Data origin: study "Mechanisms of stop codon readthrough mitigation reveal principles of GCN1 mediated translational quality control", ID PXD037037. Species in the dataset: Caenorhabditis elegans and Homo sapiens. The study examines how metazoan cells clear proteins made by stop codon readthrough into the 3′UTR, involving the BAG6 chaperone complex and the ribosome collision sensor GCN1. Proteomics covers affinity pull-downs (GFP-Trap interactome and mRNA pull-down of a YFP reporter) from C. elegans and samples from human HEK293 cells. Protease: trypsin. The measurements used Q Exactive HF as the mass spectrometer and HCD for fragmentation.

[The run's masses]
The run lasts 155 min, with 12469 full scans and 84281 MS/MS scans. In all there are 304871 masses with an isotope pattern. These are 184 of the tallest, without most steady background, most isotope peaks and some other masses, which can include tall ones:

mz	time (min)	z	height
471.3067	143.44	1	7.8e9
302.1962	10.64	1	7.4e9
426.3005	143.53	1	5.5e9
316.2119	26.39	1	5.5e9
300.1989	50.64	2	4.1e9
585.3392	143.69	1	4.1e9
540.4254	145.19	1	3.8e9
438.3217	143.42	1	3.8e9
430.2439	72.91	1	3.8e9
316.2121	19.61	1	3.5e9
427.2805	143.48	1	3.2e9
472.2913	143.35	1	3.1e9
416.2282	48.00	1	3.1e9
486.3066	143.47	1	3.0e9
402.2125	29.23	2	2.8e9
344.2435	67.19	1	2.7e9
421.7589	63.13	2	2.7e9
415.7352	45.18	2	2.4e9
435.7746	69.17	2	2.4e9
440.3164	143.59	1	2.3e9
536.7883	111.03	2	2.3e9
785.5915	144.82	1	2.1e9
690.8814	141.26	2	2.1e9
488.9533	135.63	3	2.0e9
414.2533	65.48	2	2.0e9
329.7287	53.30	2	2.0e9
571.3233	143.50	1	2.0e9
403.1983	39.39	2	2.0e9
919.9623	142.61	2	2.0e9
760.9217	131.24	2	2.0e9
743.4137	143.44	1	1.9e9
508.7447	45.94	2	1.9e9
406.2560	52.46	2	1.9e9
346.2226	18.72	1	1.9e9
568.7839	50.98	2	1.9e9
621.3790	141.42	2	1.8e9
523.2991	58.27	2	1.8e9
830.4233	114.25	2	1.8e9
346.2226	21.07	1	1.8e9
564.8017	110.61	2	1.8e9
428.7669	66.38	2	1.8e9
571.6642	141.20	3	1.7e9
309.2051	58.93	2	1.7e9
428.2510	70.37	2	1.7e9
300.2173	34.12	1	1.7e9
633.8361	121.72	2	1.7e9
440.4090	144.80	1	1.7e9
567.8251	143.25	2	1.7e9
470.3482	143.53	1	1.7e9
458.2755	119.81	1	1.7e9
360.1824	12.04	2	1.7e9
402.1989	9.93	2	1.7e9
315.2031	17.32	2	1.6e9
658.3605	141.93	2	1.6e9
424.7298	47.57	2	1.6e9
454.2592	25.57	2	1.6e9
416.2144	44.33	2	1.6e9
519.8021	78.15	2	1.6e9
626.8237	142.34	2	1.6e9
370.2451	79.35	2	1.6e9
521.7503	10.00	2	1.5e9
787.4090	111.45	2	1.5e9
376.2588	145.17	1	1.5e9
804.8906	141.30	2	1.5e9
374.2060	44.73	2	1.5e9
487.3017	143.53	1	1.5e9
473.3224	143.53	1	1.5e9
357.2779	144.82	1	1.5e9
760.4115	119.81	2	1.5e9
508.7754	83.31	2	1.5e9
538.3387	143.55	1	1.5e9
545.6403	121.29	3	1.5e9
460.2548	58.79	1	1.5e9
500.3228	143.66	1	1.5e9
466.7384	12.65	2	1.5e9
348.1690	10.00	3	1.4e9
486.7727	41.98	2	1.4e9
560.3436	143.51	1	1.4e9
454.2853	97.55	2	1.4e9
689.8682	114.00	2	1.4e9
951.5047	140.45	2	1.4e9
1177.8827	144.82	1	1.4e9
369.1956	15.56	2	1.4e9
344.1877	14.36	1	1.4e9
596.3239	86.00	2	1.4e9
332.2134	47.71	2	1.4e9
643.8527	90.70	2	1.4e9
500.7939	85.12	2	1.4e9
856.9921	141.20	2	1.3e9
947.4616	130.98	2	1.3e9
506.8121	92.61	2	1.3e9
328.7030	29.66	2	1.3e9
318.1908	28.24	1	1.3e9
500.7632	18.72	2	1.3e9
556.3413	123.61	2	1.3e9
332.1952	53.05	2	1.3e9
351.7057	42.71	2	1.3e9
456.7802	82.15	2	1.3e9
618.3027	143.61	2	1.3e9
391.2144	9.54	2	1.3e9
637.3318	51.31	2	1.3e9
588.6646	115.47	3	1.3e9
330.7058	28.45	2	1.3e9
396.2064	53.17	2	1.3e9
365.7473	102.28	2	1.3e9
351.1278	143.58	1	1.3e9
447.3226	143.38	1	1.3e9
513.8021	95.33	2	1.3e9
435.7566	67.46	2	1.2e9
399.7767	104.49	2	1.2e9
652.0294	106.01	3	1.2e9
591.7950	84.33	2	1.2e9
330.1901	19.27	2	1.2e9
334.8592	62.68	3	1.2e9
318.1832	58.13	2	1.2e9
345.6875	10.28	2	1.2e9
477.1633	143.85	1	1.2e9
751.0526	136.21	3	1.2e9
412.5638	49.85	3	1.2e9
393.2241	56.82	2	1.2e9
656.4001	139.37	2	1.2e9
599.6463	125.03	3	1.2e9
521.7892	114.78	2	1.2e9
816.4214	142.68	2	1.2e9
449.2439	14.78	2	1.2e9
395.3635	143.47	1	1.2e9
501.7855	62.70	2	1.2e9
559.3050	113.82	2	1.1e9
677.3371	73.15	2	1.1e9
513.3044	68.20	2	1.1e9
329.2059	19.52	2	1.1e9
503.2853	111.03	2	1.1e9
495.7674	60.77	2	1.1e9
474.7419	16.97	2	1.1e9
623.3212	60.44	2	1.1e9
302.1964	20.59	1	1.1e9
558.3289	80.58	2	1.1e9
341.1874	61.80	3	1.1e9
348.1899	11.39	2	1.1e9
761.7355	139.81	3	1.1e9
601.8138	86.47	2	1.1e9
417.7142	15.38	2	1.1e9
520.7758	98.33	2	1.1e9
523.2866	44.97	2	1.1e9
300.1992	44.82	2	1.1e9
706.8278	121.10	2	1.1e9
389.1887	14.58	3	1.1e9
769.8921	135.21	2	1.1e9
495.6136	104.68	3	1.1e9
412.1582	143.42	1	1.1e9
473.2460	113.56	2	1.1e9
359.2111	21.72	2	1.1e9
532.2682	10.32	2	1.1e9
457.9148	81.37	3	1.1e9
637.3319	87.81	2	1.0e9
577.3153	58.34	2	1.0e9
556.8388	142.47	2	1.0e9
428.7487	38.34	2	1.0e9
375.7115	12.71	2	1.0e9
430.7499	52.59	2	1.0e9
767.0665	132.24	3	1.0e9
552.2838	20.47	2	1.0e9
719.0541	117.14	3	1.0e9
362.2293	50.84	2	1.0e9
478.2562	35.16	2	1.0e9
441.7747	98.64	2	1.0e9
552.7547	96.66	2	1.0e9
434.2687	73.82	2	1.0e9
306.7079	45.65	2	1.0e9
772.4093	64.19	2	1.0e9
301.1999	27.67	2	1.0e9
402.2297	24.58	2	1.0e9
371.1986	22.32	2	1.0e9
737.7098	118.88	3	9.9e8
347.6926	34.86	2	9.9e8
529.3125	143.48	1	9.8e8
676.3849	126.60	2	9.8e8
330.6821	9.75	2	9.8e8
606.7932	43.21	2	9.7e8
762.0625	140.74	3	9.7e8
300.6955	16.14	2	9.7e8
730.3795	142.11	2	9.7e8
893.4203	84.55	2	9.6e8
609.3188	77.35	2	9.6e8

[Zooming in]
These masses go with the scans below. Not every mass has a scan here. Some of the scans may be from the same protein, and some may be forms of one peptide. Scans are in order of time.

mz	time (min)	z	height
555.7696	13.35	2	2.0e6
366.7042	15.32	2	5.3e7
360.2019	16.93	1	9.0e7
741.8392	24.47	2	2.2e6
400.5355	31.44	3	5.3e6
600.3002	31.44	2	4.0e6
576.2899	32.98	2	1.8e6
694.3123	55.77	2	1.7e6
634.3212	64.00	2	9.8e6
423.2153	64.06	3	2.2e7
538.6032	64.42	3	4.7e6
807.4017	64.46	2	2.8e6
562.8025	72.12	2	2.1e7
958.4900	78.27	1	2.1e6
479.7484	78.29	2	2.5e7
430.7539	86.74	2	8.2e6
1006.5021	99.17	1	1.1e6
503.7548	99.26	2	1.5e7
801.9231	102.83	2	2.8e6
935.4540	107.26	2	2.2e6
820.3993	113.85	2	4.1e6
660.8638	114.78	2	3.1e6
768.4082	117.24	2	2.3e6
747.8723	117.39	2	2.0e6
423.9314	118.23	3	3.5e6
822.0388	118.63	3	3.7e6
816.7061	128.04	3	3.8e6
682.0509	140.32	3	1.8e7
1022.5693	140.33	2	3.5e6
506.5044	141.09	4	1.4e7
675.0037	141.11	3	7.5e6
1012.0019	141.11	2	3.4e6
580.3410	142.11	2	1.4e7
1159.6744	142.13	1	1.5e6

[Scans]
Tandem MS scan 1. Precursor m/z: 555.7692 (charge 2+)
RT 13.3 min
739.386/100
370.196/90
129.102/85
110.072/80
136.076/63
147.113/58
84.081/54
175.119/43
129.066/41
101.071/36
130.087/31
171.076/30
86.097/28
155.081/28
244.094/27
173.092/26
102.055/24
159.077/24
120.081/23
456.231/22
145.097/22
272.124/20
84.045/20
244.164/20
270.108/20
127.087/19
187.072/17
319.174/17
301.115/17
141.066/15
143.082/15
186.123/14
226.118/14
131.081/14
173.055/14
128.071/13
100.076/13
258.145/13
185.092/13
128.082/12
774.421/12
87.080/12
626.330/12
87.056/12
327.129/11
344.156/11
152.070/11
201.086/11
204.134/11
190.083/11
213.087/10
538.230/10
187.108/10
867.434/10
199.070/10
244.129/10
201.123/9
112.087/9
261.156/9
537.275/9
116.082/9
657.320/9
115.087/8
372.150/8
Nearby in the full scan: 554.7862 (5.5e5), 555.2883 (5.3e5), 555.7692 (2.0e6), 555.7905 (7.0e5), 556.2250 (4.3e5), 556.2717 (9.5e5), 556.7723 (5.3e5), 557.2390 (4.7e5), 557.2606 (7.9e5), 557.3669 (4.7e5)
Peptide: GADGAP[Oxidation]GLHGSR [fairly confident]
Protein: Fibronectin type-III domain-containing protein (cle-1, G5EGA4)
Peak assignments: [(175.12, "y1"), (319.17, "y3"), (456.23, "y4"), (626.33, "y6"), (739.39, "y7"), (370.20, "y7^2+"), (867.43, "y9"), (129.07, "b2"), (244.09, "b3"), (301.12, "b4"), (372.15, "b5"), (101.07, "a2"), (344.16, "a5"), (86.10, "imm. L/I"), (110.07, "imm. H"), (112.09, "imm. R-17")]

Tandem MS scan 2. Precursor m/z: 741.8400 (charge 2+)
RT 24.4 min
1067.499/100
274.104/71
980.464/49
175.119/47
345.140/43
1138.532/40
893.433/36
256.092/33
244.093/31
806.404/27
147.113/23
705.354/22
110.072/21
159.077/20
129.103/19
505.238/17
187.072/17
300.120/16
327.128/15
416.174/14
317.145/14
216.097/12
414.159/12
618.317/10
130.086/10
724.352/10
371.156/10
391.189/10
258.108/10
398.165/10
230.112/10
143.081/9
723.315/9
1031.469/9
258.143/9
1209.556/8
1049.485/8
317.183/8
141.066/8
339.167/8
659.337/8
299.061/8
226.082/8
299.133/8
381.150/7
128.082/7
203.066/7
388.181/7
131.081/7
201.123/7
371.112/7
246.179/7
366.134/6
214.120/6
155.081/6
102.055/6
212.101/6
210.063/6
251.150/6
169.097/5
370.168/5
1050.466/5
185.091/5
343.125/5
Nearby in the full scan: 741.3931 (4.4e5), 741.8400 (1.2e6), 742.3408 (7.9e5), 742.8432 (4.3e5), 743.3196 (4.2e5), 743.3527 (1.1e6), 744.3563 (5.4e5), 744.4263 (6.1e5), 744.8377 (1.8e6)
Peptide: ASDAASSSTSINSER [confident]
Protein: Protein CLASP-2 (cls-2, P32744)
Peak assignments: [(175.12, "y1"), (391.19, "y3"), (505.24, "y4"), (618.32, "y5"), (705.35, "y6"), (806.40, "y7"), (893.43, "y8"), (980.46, "y9"), (1067.50, "y10"), (1138.53, "y11"), (1209.56, "y12"), (159.08, "b2"), (274.10, "b3"), (345.14, "b4"), (416.17, "b5"), (1049.49, "y10-18"), (1050.47, "y10-17"), (141.07, "b2-18"), (256.09, "b3-18"), (327.13, "b4-18"), (398.17, "b5-18"), (131.08, "a2"), (317.15, "a4"), (388.18, "a5"), (143.08, "int. AA"), (187.07, "int. DA"), (201.12, "int. SI"), (203.07, "int. SD"), (212.10, "int. AAS-18"), (230.11, "int. AAS"), (258.11, "int. DAA"), (102.06, "imm. E")]

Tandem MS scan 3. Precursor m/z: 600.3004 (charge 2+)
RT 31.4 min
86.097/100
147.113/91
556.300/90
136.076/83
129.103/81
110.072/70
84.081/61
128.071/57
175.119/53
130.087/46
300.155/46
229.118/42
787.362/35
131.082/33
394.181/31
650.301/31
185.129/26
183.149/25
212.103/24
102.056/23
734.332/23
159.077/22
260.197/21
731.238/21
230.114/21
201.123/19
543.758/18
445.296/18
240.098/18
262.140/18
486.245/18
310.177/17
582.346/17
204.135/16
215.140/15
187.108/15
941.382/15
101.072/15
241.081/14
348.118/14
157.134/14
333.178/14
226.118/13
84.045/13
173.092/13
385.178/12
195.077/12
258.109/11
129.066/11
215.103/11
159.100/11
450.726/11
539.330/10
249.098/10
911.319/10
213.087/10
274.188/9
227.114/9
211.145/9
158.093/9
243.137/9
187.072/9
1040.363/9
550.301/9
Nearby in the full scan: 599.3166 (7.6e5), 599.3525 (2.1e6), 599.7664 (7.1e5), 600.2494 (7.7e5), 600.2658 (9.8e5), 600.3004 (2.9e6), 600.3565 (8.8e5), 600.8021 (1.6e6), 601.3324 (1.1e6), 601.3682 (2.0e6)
Peptide: LDALHSTEADK [confident]
Protein: Protein CLASP-2 (cls-2, P32744)
Peak assignments: [(147.11, "y1"), (262.14, "y2"), (333.18, "y3"), (650.30, "y6"), (787.36, "y7"), (394.18, "y7^2+"), (450.73, "y8^2+"), (486.25, "y9^2+"), (543.76, "y10^2+"), (229.12, "b2"), (300.16, "b3"), (550.30, "b5"), (129.10, "y1-18"), (130.09, "y1-17"), (385.18, "y7-18^2+"), (201.12, "a2"), (84.05, "imm. E-18"), (84.08, "imm. K-17"), (86.10, "imm. L/I"), (102.06, "imm. E"), (110.07, "imm. H")]

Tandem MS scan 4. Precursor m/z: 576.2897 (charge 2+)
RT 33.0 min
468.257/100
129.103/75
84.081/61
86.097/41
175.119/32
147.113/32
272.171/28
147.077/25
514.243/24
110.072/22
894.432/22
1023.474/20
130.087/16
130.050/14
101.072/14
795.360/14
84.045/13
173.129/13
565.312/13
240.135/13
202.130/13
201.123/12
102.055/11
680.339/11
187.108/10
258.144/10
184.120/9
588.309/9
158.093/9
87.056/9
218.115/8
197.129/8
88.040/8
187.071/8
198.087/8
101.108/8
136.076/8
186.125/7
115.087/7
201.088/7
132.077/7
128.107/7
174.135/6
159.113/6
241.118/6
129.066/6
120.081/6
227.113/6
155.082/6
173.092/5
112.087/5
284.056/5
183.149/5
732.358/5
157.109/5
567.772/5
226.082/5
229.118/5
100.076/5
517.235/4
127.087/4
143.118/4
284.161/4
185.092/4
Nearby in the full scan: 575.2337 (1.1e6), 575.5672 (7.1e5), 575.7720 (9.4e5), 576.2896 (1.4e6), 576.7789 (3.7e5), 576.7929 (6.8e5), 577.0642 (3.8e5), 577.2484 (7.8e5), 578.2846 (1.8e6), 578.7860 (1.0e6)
Peptide: KEVDDLYNR [confident]
Protein: Signal peptidase complex subunit 2 (spcs-2, Q9XWW1)
Peak assignments: [(175.12, "y1"), (565.31, "y4"), (680.34, "y5"), (795.36, "y6"), (894.43, "y7"), (1023.47, "y8"), (258.14, "b2"), (157.11, "y1-18"), (158.09, "y1-17"), (240.14, "b2-18"), (241.12, "b2-17"), (101.11, "a1"), (567.77, "precursor-17^2+"), (84.05, "imm. E-18"), (84.08, "imm. K-17"), (86.10, "imm. L/I"), (87.06, "imm. N"), (88.04, "imm. D"), (102.06, "imm. E"), (112.09, "imm. R-17"), (136.08, "imm. Y")]

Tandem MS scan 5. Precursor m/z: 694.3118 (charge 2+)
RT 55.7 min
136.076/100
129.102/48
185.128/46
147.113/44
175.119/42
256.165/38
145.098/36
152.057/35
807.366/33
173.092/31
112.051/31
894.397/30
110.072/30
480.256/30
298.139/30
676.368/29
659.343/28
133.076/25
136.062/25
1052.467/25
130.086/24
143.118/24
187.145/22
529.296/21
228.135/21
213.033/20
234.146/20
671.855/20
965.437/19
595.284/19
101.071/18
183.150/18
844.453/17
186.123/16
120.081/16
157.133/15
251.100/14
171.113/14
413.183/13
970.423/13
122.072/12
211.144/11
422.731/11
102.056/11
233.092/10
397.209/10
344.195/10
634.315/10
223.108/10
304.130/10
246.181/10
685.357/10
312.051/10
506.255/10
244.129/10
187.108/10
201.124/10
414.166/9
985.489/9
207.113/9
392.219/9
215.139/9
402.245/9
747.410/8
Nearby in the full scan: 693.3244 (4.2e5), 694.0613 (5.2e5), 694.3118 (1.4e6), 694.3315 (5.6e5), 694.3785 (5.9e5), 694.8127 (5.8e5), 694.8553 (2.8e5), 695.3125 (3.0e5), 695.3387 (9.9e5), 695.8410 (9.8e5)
Peptide: TAYSASPDDGTFR [confident]
Protein: Carboxypeptidase E (egl-21, O17754)
Peak assignments: [(175.12, "y1"), (480.26, "y4"), (595.28, "y5"), (807.37, "y7"), (894.40, "y8"), (965.44, "y9"), (1052.47, "y10"), (173.09, "b2"), (145.10, "a2"), (120.08, "imm. F"), (136.08, "imm. Y")]

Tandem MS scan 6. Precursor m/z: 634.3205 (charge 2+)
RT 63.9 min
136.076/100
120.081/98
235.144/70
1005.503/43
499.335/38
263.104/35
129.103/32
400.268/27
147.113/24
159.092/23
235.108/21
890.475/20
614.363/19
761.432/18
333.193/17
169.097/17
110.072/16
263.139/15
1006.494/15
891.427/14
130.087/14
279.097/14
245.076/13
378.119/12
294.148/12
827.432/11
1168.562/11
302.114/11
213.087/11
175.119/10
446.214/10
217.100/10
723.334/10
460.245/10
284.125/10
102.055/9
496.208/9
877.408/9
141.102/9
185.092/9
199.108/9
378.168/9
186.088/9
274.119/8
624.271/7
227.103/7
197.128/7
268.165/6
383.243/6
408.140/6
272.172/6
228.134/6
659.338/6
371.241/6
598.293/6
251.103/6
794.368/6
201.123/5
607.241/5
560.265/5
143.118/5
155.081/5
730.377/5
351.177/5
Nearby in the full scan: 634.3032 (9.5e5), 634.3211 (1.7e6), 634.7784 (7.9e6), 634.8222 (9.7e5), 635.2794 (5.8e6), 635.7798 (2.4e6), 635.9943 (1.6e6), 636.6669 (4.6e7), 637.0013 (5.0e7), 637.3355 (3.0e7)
Peptide: VYDEFDVPRK [confident]
Protein: FIP (Fungus-Induced Protein) Related (CELE_ZK813.3, Q23604)
Peak assignments: [(147.11, "y1"), (400.27, "y3"), (499.34, "y4"), (614.36, "y5"), (761.43, "y6"), (890.48, "y7"), (1005.50, "y8"), (1168.56, "y9"), (263.14, "b2"), (378.17, "b3"), (129.10, "y1-18"), (130.09, "y1-17"), (383.24, "y3-17"), (235.14, "a2"), (197.13, "int. VP"), (245.08, "int. DE"), (251.10, "int. YD-28"), (279.10, "int. YD"), (408.14, "int. YDE"), (102.06, "imm. E"), (120.08, "imm. F"), (136.08, "imm. Y")]
Likely interfering peptide: FDDPAVQSDM[Oxidation]K (2+, m/z 634.78): b2 263.10, y2 294.15, y4 496.21, y5 624.27, y6 723.33, y7 794.37, y8 891.43

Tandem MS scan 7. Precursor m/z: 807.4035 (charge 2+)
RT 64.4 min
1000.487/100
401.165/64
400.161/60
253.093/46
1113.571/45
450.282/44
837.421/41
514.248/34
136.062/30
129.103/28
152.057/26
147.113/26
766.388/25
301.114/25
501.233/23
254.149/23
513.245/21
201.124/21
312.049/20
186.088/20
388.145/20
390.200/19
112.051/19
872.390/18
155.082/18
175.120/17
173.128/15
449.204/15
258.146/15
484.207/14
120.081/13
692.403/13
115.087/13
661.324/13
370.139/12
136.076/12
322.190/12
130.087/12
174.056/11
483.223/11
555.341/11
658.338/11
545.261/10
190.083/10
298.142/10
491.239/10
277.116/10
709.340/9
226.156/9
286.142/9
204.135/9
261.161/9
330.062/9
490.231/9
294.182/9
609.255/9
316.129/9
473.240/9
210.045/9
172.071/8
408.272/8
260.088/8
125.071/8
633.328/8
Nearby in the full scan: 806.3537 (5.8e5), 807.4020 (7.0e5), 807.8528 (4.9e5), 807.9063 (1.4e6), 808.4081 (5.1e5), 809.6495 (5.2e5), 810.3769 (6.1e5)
Peptide: LSDGQIYANSDFRK [confident]
Protein: Gamma-glutamyltranspeptidase 1 (C53D5.5, Q9N5V4)
Peak assignments: [(147.11, "y1"), (450.28, "y3"), (766.39, "y6"), (837.42, "y7"), (1000.49, "y8"), (1113.57, "y9"), (201.12, "b2"), (501.23, "b5"), (129.10, "y1-18"), (130.09, "y1-17"), (298.14, "b3-18"), (483.22, "b5-18"), (484.21, "b5-17"), (173.13, "a2"), (473.24, "a5"), (260.09, "int. SDG"), (301.11, "int. DGQ"), (388.15, "int. SDGQ"), (120.08, "imm. F"), (136.08, "imm. Y")]

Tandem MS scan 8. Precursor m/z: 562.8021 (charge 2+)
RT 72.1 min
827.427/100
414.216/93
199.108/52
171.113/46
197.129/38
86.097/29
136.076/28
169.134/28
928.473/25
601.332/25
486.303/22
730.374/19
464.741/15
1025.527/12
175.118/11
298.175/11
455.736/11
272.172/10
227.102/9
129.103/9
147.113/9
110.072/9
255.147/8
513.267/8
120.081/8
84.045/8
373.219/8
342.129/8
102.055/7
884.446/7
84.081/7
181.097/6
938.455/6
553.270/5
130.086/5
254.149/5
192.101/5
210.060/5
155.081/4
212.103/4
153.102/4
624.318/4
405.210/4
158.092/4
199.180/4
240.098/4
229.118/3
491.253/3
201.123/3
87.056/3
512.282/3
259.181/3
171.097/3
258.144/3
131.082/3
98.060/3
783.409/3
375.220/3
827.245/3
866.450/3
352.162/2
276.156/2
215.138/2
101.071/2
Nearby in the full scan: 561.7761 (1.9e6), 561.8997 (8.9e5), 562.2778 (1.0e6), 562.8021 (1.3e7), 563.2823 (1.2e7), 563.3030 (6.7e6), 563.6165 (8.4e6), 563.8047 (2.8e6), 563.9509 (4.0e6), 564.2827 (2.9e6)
Peptide: VPTPEDITPR [confident]
Protein: NADH dehydrogenase [ubiquinone] 1 alpha subcomplex assembly factor 3 (nuaf-3, Q93931)
Peak assignments: [(175.12, "y1"), (272.17, "y2"), (373.22, "y3"), (486.30, "y4"), (601.33, "y5"), (730.37, "y6"), (827.43, "y7"), (414.22, "y7^2+"), (928.47, "y8"), (464.74, "y8^2+"), (1025.53, "y9"), (513.27, "y9^2+"), (197.13, "b2"), (298.18, "b3"), (158.09, "y1-17"), (255.15, "y2-17"), (405.21, "y7-18^2+"), (455.74, "y8-18^2+"), (169.13, "a2"), (171.11, "int. PT-28"), (181.10, "int. PT-18"), (199.11, "int. PT"), (201.12, "int. DI-28"), (215.14, "int. IT"), (227.10, "int. PE"), (229.12, "int. DI"), (342.13, "int. PED"), (84.05, "imm. E-18"), (86.10, "imm. L/I"), (102.06, "imm. E")]

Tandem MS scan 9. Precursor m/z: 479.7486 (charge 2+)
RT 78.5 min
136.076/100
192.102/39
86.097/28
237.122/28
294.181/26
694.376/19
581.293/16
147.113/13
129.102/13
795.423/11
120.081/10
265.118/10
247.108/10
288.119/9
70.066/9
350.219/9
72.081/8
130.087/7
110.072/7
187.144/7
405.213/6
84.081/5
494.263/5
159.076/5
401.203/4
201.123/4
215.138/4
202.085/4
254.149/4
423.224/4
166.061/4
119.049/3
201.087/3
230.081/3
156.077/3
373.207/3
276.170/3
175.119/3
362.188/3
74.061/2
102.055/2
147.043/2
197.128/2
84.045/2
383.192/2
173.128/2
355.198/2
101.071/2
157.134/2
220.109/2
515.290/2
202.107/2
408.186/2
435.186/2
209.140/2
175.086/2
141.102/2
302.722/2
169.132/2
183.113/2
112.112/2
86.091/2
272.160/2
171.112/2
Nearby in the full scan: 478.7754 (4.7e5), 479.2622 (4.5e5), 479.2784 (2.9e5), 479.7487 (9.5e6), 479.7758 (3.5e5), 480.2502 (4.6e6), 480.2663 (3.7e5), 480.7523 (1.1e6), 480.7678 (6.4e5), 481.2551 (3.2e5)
Peptide: YTLSAEFK [confident]
Protein: Signal peptidase complex subunit 2 (spcs-2, Q9XWW1)
Peak assignments: [(147.11, "y1"), (294.18, "y2"), (423.22, "y3"), (494.26, "y4"), (581.29, "y5"), (694.38, "y6"), (795.42, "y7"), (265.12, "b2"), (129.10, "y1-18"), (130.09, "y1-17"), (276.17, "y2-18"), (405.21, "y3-18"), (247.11, "b2-18"), (237.12, "a2"), (159.08, "int. SA"), (173.13, "int. LS-28"), (183.11, "int. LS-18"), (187.14, "int. TL-28"), (197.13, "int. TL-18"), (201.09, "int. AE"), (201.12, "int. LS"), (215.14, "int. TL"), (254.15, "int. LSA-18"), (272.16, "int. LSA"), (288.12, "int. SAE"), (373.21, "int. TLSA"), (401.20, "int. LSAE"), (435.19, "int. SAEF"), (74.06, "imm. T"), (84.05, "imm. E-18"), (84.08, "imm. K-17"), (86.10, "imm. L/I"), (102.06, "imm. E"), (120.08, "imm. F"), (136.08, "imm. Y")]

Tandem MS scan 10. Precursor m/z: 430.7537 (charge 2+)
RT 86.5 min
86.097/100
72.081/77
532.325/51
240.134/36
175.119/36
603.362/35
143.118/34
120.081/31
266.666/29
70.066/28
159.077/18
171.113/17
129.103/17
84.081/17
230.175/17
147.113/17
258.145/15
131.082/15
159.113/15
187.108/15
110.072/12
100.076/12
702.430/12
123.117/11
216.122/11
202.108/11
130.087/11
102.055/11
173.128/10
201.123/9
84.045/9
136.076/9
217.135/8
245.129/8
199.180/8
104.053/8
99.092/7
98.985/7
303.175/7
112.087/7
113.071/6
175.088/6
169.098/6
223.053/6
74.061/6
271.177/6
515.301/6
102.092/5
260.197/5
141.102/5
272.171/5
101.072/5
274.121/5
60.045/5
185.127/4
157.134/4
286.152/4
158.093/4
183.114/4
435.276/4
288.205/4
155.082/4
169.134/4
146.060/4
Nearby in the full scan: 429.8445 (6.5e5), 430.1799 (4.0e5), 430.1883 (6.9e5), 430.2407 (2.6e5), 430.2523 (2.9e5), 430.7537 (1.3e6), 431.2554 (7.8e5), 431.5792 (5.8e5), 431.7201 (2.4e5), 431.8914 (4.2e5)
Peptide: ASVAPFLR [confident]
Protein: NADH dehydrogenase [ubiquinone] 1 alpha subcomplex assembly factor 3 (nuaf-3, Q93931)
Peak assignments: [(175.12, "y1"), (288.21, "y2"), (435.28, "y3"), (532.33, "y4"), (266.67, "y4^2+"), (603.36, "y5"), (702.43, "y6"), (159.08, "b2"), (258.15, "b3"), (158.09, "y1-17"), (271.18, "y2-17"), (515.30, "y4-17"), (240.13, "b3-18"), (131.08, "a2"), (141.10, "int. AP-28"), (143.12, "int. VA-28"), (159.11, "int. SV-28"), (169.10, "int. AP"), (171.11, "int. VA"), (187.11, "int. SV"), (217.14, "int. PF-28"), (245.13, "int. PF"), (60.05, "imm. S"), (70.07, "imm. P"), (72.08, "imm. V"), (86.10, "imm. L/I"), (112.09, "imm. R-17"), (120.08, "imm. F")]

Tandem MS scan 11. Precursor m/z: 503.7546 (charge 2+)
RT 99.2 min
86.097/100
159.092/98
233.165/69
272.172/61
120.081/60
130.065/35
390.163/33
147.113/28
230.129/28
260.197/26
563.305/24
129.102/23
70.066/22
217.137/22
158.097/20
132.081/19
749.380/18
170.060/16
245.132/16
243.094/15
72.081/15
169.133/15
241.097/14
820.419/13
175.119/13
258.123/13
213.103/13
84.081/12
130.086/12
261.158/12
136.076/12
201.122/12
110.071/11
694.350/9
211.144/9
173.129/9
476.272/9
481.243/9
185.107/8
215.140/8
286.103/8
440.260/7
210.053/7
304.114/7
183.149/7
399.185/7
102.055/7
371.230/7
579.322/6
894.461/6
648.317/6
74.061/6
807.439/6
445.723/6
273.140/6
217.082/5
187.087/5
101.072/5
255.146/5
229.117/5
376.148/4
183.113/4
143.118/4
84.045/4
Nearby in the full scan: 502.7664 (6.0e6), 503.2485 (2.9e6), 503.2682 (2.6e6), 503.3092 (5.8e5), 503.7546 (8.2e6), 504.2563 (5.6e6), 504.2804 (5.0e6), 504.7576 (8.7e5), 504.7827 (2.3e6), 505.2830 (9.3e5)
Peptide: WAWSSEIK [confident]
Protein: Signal peptidase complex subunit 2 (spcs-2, Q9XWW1)
Peak assignments: [(147.11, "y1"), (260.20, "y2"), (476.27, "y4"), (563.31, "y5"), (749.38, "y6"), (820.42, "y7"), (258.12, "b2"), (129.10, "y1-18"), (130.09, "y1-17"), (371.23, "y3-18"), (230.13, "a2"), (286.10, "int. SSE-18"), (304.11, "int. SSE"), (84.05, "imm. E-18"), (84.08, "imm. K-17"), (86.10, "imm. L/I"), (102.06, "imm. E"), (159.09, "imm. W")]

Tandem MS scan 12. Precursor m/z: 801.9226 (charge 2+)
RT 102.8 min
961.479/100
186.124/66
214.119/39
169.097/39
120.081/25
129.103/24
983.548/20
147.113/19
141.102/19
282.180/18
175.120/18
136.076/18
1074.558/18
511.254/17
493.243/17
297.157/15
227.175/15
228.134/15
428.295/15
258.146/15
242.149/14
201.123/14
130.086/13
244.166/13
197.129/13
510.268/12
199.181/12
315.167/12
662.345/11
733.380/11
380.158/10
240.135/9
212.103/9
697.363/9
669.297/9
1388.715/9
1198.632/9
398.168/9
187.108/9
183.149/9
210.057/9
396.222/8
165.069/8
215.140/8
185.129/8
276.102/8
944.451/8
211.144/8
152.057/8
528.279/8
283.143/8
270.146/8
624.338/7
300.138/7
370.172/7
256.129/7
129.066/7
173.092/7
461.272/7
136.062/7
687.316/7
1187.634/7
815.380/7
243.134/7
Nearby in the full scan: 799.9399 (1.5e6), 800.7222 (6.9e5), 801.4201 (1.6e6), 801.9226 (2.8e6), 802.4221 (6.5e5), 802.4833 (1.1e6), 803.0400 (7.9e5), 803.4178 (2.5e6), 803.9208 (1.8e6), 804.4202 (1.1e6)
Peptide: unassigned

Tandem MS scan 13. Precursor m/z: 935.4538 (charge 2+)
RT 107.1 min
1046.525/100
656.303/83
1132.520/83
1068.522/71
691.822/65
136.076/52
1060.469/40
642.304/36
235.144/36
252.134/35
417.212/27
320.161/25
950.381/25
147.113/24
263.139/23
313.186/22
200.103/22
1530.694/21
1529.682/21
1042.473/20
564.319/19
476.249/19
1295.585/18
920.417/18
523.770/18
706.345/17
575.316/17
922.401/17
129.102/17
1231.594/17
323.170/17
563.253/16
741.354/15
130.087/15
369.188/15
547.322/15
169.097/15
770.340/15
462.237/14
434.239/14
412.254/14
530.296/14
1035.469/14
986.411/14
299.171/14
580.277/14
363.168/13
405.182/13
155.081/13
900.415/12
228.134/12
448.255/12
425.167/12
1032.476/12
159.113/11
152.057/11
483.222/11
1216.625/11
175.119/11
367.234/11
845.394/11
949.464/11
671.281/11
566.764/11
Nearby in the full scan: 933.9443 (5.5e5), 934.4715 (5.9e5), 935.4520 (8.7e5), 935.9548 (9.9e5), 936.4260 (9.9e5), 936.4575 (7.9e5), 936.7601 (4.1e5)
Peptide: YVGAALYPPDDM[Oxidation]VVTDK [fairly confident]
Protein: NADH dehydrogenase [ubiquinone] 1 alpha subcomplex assembly factor 3 (nuaf-3, Q93931)
Peak assignments: [(147.11, "y1"), (1035.47, "y9"), (1132.52, "y10"), (566.76, "y10^2+"), (1295.59, "y11"), (263.14, "b2"), (320.16, "b3"), (462.24, "b5"), (575.32, "b6"), (129.10, "y1-18"), (130.09, "y1-17"), (1068.52, "y10-64"), (235.14, "a2"), (434.24, "a5"), (547.32, "a6"), (200.10, "int. GAA"), (228.13, "int. VGA"), (299.17, "int. VGAA"), (313.19, "int. GAAL"), (425.17, "int. PPDD"), (136.08, "imm. Y")]

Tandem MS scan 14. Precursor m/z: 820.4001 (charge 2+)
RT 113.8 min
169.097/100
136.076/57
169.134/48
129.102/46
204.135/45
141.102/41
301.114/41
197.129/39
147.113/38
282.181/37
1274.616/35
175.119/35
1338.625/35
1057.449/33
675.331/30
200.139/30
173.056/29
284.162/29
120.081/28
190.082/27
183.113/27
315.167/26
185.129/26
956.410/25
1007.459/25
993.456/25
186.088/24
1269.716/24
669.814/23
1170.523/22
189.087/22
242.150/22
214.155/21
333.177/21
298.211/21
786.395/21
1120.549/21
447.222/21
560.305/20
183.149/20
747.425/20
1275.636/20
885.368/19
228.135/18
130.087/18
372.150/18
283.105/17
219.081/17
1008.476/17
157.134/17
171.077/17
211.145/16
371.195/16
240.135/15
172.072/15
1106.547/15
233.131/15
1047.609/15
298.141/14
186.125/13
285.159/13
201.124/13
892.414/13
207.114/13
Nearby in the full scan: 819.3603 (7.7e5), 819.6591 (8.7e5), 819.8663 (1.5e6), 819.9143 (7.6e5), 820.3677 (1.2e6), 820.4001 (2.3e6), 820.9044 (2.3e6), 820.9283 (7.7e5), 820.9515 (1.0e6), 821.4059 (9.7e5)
Peptide: STIPALTAEEFM[Oxidation]EGK [confident]
Protein: Coronin-like protein cor-1 (cor-1, Q21624)
Peak assignments: [(147.11, "y1"), (204.14, "y2"), (333.18, "y3"), (885.37, "y7"), (956.41, "y8"), (1057.45, "y9"), (1338.63, "y12"), (669.81, "y12^2+"), (189.09, "b2"), (129.10, "y1-18"), (130.09, "y1-17"), (186.13, "y2-18"), (315.17, "y3-18"), (993.46, "y9-64"), (171.08, "b2-18"), (284.16, "b3-18"), (282.18, "int. IPA"), (120.08, "imm. F")]

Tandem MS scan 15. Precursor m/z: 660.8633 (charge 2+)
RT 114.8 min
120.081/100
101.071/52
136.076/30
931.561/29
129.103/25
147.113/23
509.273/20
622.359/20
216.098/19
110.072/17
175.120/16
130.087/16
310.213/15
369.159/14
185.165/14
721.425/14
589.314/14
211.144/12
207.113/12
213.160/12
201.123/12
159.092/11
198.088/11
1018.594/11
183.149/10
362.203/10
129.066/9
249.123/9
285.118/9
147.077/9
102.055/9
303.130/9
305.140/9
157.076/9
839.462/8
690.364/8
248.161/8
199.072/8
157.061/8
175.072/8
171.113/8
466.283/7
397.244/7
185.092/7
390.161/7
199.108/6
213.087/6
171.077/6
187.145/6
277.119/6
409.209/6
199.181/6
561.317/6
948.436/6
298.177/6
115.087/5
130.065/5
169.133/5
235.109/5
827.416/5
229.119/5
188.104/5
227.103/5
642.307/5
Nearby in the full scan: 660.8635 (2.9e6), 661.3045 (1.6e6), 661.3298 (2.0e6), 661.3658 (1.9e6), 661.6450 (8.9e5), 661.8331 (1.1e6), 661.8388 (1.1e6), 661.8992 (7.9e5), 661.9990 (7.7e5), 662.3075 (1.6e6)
Peptide: SSQSPLVIFNTK [confident]
Protein: Gamma-glutamyltranspeptidase 1 (C53D5.5, Q9N5V4)
Peak assignments: [(147.11, "y1"), (248.16, "y2"), (362.20, "y3"), (509.27, "y4"), (622.36, "y5"), (721.43, "y6"), (931.56, "y8"), (466.28, "y8^2+"), (1018.59, "y9"), (175.07, "b2"), (303.13, "b3"), (390.16, "b4"), (129.10, "y1-18"), (130.09, "y1-17"), (157.06, "b2-18"), (285.12, "b3-18"), (147.08, "a2"), (298.18, "int. SPL"), (310.21, "int. PLV"), (397.24, "int. SPLV"), (101.07, "imm. Q"), (120.08, "imm. F")]

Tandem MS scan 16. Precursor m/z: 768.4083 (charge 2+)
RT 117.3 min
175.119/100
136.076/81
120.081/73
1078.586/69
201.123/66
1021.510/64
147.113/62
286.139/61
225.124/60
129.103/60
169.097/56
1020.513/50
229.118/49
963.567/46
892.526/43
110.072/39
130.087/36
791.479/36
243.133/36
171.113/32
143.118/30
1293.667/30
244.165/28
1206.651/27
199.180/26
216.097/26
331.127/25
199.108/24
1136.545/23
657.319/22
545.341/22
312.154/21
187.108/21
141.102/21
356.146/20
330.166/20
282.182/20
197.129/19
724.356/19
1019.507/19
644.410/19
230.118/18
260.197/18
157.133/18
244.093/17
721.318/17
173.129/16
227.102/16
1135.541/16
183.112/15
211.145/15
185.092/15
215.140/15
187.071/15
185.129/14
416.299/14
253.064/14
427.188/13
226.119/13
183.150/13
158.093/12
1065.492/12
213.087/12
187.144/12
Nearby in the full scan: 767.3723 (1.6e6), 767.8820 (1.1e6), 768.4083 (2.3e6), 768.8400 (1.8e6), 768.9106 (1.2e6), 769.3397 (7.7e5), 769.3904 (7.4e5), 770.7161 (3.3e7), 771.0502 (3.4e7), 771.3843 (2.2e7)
Peptide: [Acetyl]-SLSQDATFVELKR [confident]
Protein: Glucose-6-phosphate isomerase (gpi-1, Q7K707)
Peak assignments: [(175.12, "y1"), (416.30, "y3"), (545.34, "y4"), (644.41, "y5"), (791.48, "y6"), (892.53, "y7"), (963.57, "y8"), (1078.59, "y9"), (1206.65, "y10"), (243.13, "b2"), (330.17, "b3"), (158.09, "y1-17"), (225.12, "b2-18"), (312.15, "b3-18"), (215.14, "a2"), (331.13, "int. SQD"), (120.08, "imm. F")]

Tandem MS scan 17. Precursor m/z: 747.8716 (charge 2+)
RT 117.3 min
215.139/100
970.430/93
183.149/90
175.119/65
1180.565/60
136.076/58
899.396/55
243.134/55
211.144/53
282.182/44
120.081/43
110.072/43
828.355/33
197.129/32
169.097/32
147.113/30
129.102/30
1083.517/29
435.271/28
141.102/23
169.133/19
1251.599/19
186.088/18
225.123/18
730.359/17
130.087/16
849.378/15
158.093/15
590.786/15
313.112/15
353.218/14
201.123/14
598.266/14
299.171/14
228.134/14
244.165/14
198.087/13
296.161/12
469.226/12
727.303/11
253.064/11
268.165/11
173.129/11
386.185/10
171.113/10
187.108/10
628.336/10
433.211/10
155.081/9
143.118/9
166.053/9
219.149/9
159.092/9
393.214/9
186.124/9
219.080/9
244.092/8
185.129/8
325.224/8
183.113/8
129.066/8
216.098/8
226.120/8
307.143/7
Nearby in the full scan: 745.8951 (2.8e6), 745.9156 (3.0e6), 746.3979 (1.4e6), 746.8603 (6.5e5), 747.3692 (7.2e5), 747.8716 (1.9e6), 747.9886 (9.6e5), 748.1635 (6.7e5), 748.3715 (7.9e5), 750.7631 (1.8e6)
Peptide: EIAPLAATEEMYR with an M+1 precursor [confident]
Protein: Gamma-glutamyltranspeptidase 1 (C53D5.5, Q9N5V4)
Peak assignments: [(175.12, "y1"), (469.23, "y3"), (598.27, "y4"), (727.30, "y5"), (828.36, "y6"), (899.40, "y7"), (970.43, "y8"), (1083.52, "y9"), (1180.57, "y10"), (590.79, "y10^2+"), (1251.60, "y11"), (243.13, "b2"), (158.09, "y1-17"), (225.12, "b2-18"), (296.16, "b3-18"), (393.21, "b4-18"), (215.14, "a2"), (141.10, "int. AP-28"), (169.10, "int. AP"), (183.15, "int. PL-28"), (185.13, "int. IA"), (211.14, "int. PL"), (282.18, "int. IAP"), (353.22, "int. APLA"), (136.08, "imm. Y")]

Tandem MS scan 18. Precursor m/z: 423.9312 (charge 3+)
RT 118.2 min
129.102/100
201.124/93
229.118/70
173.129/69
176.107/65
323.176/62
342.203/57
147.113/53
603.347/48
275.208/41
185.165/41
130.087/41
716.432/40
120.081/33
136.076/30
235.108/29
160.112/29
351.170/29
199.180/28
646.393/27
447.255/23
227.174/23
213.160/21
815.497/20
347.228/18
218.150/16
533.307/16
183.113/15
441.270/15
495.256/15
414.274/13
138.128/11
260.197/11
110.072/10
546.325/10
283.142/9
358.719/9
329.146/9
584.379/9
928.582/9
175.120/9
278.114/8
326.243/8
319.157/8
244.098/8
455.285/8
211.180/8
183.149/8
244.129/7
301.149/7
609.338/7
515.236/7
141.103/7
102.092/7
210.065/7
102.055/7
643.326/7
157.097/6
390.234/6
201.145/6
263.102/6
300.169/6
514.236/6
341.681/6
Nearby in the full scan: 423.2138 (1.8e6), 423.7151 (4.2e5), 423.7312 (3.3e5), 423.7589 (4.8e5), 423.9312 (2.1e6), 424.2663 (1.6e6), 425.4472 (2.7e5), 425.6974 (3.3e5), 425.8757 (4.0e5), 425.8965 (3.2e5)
Peptide: IDILVLGVGDKK [confident]
Protein: NADH dehydrogenase [ubiquinone] 1 alpha subcomplex assembly factor 3 (nuaf-3, Q93931)
Peak assignments: [(147.11, "y1"), (275.21, "y2"), (390.23, "y3"), (447.26, "y4"), (546.33, "y5"), (603.35, "y6"), (716.43, "y7"), (358.72, "y7^2+"), (815.50, "y8"), (928.58, "y9"), (229.12, "b2"), (342.20, "b3"), (455.29, "b4"), (129.10, "y1-18"), (130.09, "y1-17"), (201.12, "a2"), (301.15, "int. GDK"), (326.24, "int. ILV"), (329.15, "int. GVGD"), (441.27, "int. DILV")]

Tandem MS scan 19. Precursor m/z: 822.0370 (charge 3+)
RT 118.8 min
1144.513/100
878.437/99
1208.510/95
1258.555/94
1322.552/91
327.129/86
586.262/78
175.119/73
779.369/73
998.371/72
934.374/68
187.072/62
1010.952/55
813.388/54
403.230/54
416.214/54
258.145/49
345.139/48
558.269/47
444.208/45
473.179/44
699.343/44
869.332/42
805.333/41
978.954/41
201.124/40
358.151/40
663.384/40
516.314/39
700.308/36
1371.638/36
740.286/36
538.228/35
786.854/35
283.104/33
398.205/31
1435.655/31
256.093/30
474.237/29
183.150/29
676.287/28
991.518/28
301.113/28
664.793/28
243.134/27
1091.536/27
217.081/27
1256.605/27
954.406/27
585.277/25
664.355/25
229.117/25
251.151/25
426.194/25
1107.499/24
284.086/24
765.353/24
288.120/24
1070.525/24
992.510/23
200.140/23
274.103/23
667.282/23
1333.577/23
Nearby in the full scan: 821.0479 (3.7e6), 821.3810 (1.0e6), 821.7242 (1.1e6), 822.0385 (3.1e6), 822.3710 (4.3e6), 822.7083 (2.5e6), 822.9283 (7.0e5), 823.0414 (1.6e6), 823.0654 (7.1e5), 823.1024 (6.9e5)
Peptide: ADTGVLDGYHINPLEESDM[Oxidation]TDR [confident]
Protein: NADH dehydrogenase [ubiquinone] 1 alpha subcomplex assembly factor 3 (nuaf-3, Q93931)
Peak assignments: [(175.12, "y1"), (538.23, "y4"), (327.13, "y5^2+"), (740.29, "y6"), (869.33, "y7"), (998.37, "y8"), (1208.51, "y10"), (1322.55, "y11"), (1435.66, "y12"), (786.85, "y13^2+"), (954.41, "y16^2+"), (1010.95, "y17^2+"), (187.07, "b2"), (288.12, "b3"), (345.14, "b4"), (444.21, "b5"), (1256.61, "b12"), (676.29, "y6-64"), (805.33, "y7-64"), (934.37, "y8-64"), (1144.51, "y10-64"), (1258.56, "y11-64"), (1371.64, "y12-64"), (978.95, "y17-64^2+"), (426.19, "b5-18"), (416.21, "a5"), (256.09, "int. DTG-18"), (258.15, "int. TGV"), (274.10, "int. DTG"), (358.15, "int. GYH"), (473.18, "int. DGYH")]

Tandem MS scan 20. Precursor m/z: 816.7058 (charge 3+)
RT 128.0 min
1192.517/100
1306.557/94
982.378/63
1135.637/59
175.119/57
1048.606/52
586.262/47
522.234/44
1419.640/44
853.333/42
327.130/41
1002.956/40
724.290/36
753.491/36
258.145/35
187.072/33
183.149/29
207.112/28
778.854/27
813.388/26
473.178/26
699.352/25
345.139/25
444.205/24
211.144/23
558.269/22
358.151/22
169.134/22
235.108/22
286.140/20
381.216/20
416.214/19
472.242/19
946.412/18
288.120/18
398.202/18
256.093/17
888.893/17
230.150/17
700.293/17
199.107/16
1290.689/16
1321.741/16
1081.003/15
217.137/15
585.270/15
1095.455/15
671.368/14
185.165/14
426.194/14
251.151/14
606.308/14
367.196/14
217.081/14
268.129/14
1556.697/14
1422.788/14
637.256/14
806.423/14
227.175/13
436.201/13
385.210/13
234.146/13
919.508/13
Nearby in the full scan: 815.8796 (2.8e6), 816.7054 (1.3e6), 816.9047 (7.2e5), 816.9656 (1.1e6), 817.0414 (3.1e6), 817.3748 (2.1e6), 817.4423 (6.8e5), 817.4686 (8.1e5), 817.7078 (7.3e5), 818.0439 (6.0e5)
Relative to scan 19, the neutral mass is about 15.99 Da lighter. The peaks in common include that scan's b2, b3, b4, b5 and y1. Moved by the same mass: that scan's y4 to 522.23, y6 to 724.29, y7 to 853.33, y8 to 982.38, y10 to 1192.52.
Peptide: ADTGVLDGYHINPLEESDMTDR [confident]
Protein: NADH dehydrogenase [ubiquinone] 1 alpha subcomplex assembly factor 3 (nuaf-3, Q93931)
Peak assignments: [(175.12, "y1"), (522.23, "y4"), (637.26, "y5"), (724.29, "y6"), (853.33, "y7"), (982.38, "y8"), (1095.46, "y9"), (1192.52, "y10"), (1306.56, "y11"), (1419.64, "y12"), (1556.70, "y13"), (778.85, "y13^2+"), (888.89, "y15^2+"), (946.41, "y16^2+"), (1002.96, "y17^2+"), (1081.00, "y19^2+"), (187.07, "b2"), (288.12, "b3"), (345.14, "b4"), (444.21, "b5"), (327.13, "b4-18"), (426.19, "b5-18"), (416.21, "a5"), (183.15, "int. PL-28"), (211.14, "int. PL"), (217.08, "int. DT"), (251.15, "int. HI"), (258.15, "int. TGV"), (286.14, "int. LDG"), (358.15, "int. GYH"), (385.21, "int. GVLD"), (473.18, "int. DGYH")]

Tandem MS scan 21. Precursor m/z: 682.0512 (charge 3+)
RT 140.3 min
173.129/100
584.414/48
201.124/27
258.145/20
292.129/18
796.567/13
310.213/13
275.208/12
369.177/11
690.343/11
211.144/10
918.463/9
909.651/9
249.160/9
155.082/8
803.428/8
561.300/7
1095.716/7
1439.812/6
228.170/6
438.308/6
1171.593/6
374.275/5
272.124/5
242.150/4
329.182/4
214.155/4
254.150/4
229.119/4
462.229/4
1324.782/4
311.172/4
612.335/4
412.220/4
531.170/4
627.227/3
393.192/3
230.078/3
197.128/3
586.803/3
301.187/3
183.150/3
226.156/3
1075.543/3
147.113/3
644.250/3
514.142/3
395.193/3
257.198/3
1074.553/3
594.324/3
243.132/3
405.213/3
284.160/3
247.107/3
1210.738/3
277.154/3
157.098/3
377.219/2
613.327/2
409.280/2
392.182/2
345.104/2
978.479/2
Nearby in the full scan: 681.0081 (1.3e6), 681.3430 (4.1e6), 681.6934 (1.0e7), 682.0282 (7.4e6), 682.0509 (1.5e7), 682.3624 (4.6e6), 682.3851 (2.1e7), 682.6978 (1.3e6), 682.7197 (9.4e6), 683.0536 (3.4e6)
Peptide: SIGAYIDNDGEIIVPLVKK [confident]
Protein: Signal peptidase complex subunit 2 (spcs-2, Q9XWW1)
Peak assignments: [(147.11, "y1"), (275.21, "y2"), (374.28, "y3"), (584.41, "y5"), (796.57, "y7"), (909.65, "y8"), (1095.72, "y10"), (1210.74, "y11"), (1324.78, "y12"), (1439.81, "y13"), (201.12, "b2"), (258.15, "b3"), (329.18, "b4"), (257.20, "y2-18"), (311.17, "b4-18"), (173.13, "a2"), (301.19, "a4"), (183.15, "int. PL-28"), (197.13, "int. VP"), (211.14, "int. PL"), (228.17, "int. VK"), (229.12, "int. ID"), (230.08, "int. DN"), (249.16, "int. YI-28"), (277.15, "int. YI"), (292.13, "int. GAY"), (310.21, "int. IVP"), (345.10, "int. DND"), (392.18, "int. YID"), (405.21, "int. IGAY"), (409.28, "int. VPLV"), (438.31, "int. PLVK")]
Likely interfering peptide: QITSISIEPGVDIEVTRAD (3+, m/z 681.69): b2 242.15, y4 462.23, y5 561.30, y6 690.34, y7 803.43, y11 1171.59

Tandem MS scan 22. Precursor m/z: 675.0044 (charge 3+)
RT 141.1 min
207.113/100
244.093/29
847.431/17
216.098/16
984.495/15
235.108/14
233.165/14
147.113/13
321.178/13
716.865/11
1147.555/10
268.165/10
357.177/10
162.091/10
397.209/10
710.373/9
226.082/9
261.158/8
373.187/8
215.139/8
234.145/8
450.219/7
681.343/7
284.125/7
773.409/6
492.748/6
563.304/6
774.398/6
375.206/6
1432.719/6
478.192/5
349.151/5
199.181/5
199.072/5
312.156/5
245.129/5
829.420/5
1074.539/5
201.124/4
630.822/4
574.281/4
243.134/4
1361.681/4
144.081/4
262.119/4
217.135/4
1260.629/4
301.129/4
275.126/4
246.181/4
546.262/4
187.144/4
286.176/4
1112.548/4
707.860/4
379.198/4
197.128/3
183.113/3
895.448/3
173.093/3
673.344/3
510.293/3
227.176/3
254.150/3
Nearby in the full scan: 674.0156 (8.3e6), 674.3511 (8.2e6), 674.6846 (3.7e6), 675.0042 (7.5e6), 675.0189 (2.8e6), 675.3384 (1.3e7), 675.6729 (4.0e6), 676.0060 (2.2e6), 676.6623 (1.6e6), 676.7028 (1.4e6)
Peptide: SFNEIATLYHHFLESSK [confident]
Protein: Gamma-glutamyltranspeptidase 1 (C53D5.5, Q9N5V4)
Peak assignments: [(147.11, "y1"), (234.15, "y2"), (321.18, "y3"), (450.22, "y4"), (563.30, "y5"), (710.37, "y6"), (847.43, "y7"), (984.50, "y8"), (492.75, "y8^2+"), (1147.56, "y9"), (574.28, "y9^2+"), (1260.63, "y10"), (630.82, "y10^2+"), (1361.68, "y11"), (681.34, "y11^2+"), (1432.72, "y12"), (716.87, "y12^2+"), (773.41, "y13^2+"), (235.11, "b2"), (349.15, "b3"), (478.19, "b4"), (829.42, "y7-18"), (707.86, "y12-18^2+"), (207.11, "a2"), (173.09, "int. AT"), (187.14, "int. TL-28"), (197.13, "int. TL-18"), (215.14, "int. TL"), (216.10, "int. NE-28"), (226.08, "int. NE-18"), (233.17, "int. FL-28"), (243.13, "int. EI"), (244.09, "int. NE"), (261.16, "int. FL"), (262.12, "int. FN"), (268.17, "int. IAT-18"), (275.13, "int. HH"), (286.18, "int. IAT"), (301.13, "int. YH"), (357.18, "int. NEI")]

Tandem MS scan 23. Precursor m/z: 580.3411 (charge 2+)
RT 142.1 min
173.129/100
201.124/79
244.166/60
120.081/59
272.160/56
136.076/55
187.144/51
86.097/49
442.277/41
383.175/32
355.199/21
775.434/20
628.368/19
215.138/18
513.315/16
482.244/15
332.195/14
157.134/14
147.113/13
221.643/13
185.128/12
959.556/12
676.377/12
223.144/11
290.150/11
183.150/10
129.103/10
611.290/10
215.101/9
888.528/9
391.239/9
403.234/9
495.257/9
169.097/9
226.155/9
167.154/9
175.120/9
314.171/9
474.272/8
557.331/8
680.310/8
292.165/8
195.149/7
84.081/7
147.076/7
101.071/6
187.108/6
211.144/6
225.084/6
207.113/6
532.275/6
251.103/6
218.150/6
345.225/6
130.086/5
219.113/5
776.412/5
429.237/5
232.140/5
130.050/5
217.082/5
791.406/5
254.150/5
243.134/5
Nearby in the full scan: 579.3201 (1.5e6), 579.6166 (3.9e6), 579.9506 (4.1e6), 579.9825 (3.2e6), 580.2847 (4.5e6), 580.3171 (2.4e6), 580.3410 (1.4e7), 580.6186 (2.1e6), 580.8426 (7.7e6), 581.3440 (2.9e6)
Peptide: SLALFAALEPK [confident]
Protein: NADH dehydrogenase [ubiquinone] 1 alpha subcomplex assembly factor 3 (nuaf-3, Q93931)
Peak assignments: [(147.11, "y1"), (244.17, "y2"), (557.33, "y5"), (628.37, "y6"), (775.43, "y7"), (959.56, "y9"), (201.12, "b2"), (272.16, "b3"), (129.10, "y1-18"), (130.09, "y1-17"), (226.16, "y2-18"), (355.20, "y3-18"), (254.15, "b3-18"), (173.13, "a2"), (157.13, "int. LA-28"), (185.13, "int. LA"), (215.14, "int. LE-28"), (219.11, "int. FA"), (243.13, "int. LE"), (290.15, "int. FAA"), (314.17, "int. ALE"), (332.20, "int. ALF"), (403.23, "int. ALFA"), (84.08, "imm. K-17"), (86.10, "imm. L/I"), (120.08, "imm. F")]

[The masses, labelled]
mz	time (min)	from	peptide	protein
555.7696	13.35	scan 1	GADGAP[Oxidation]GLHGSR	cle-1
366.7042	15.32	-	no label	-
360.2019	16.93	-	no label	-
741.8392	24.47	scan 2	ASDAASSSTSINSER	cls-2
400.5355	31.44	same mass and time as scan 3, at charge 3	LDALHSTEADK	cls-2
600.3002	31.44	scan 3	LDALHSTEADK	cls-2
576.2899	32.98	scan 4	KEVDDLYNR	spcs-2
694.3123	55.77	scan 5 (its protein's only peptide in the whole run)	TAYSASPDDGTFR	egl-21 (rests on one peptide)
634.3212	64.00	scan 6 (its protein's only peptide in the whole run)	VYDEFDVPRK	FIP (Fungus-Induced Protein) Related (Q23604) (rests on one peptide)
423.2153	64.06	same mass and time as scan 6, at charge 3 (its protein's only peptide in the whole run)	VYDEFDVPRK	FIP (Fungus-Induced Protein) Related (Q23604) (rests on one peptide)
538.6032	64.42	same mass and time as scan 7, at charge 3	LSDGQIYANSDFRK	C53D5.5
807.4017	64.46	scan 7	LSDGQIYANSDFRK	C53D5.5
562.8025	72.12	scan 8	VPTPEDITPR	nuaf-3
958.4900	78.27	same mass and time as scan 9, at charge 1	YTLSAEFK	spcs-2
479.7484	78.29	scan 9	YTLSAEFK	spcs-2
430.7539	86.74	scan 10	ASVAPFLR	nuaf-3
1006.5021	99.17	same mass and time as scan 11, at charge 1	WAWSSEIK	spcs-2
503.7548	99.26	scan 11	WAWSSEIK	spcs-2
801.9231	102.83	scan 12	no label	-
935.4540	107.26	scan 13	YVGAALYPPDDM[Oxidation]VVTDK	nuaf-3
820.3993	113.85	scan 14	STIPALTAEEFM[Oxidation]EGK	cor-1
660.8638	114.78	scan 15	SSQSPLVIFNTK	C53D5.5
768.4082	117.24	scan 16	[Acetyl]-SLSQDATFVELKR	gpi-1
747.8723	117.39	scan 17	EIAPLAATEEMYR with an M+1 precursor	C53D5.5
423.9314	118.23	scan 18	IDILVLGVGDKK	nuaf-3
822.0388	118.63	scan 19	ADTGVLDGYHINPLEESDM[Oxidation]TDR	nuaf-3
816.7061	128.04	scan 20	ADTGVLDGYHINPLEESDMTDR	nuaf-3
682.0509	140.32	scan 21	SIGAYIDNDGEIIVPLVKK	spcs-2
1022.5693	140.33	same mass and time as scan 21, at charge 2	SIGAYIDNDGEIIVPLVKK	spcs-2
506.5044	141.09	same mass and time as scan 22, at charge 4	SFNEIATLYHHFLESSK	C53D5.5
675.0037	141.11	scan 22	SFNEIATLYHHFLESSK	C53D5.5
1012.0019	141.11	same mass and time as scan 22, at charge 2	SFNEIATLYHHFLESSK	C53D5.5
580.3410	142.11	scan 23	SLALFAALEPK	nuaf-3
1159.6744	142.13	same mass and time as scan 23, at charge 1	SLALFAALEPK	nuaf-3

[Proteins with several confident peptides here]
- Scans 2 and 3: 2 peptides of Protein CLASP-2 (cls-2, P32744). These scans cover residues 234-244 and 259-273 of its 1020 residues.
- Scans 4, 9, 11 and 21: 4 peptides of Signal peptidase complex subunit 2 (spcs-2, Q9XWW1). These scans cover residues 115-122, 128-135 and 148-174 of its 180 residues.
- Scans 7, 15, 17 and 22: 4 peptides of Gamma-glutamyltranspeptidase 1 (C53D5.5, Q9N5V4). These scans cover residues 171-183, 375-391, 522-533 and 620-633 of its 642 residues.
- Scans 8, 10, 13, 18, 19, 20 and 23: 6 peptides of NADH dehydrogenase [ubiquinone] 1 alpha subcomplex assembly factor 3 (nuaf-3, Q93931). These scans cover residues 33-54, 104-136, 143-150 and 177-193 of its 270 residues.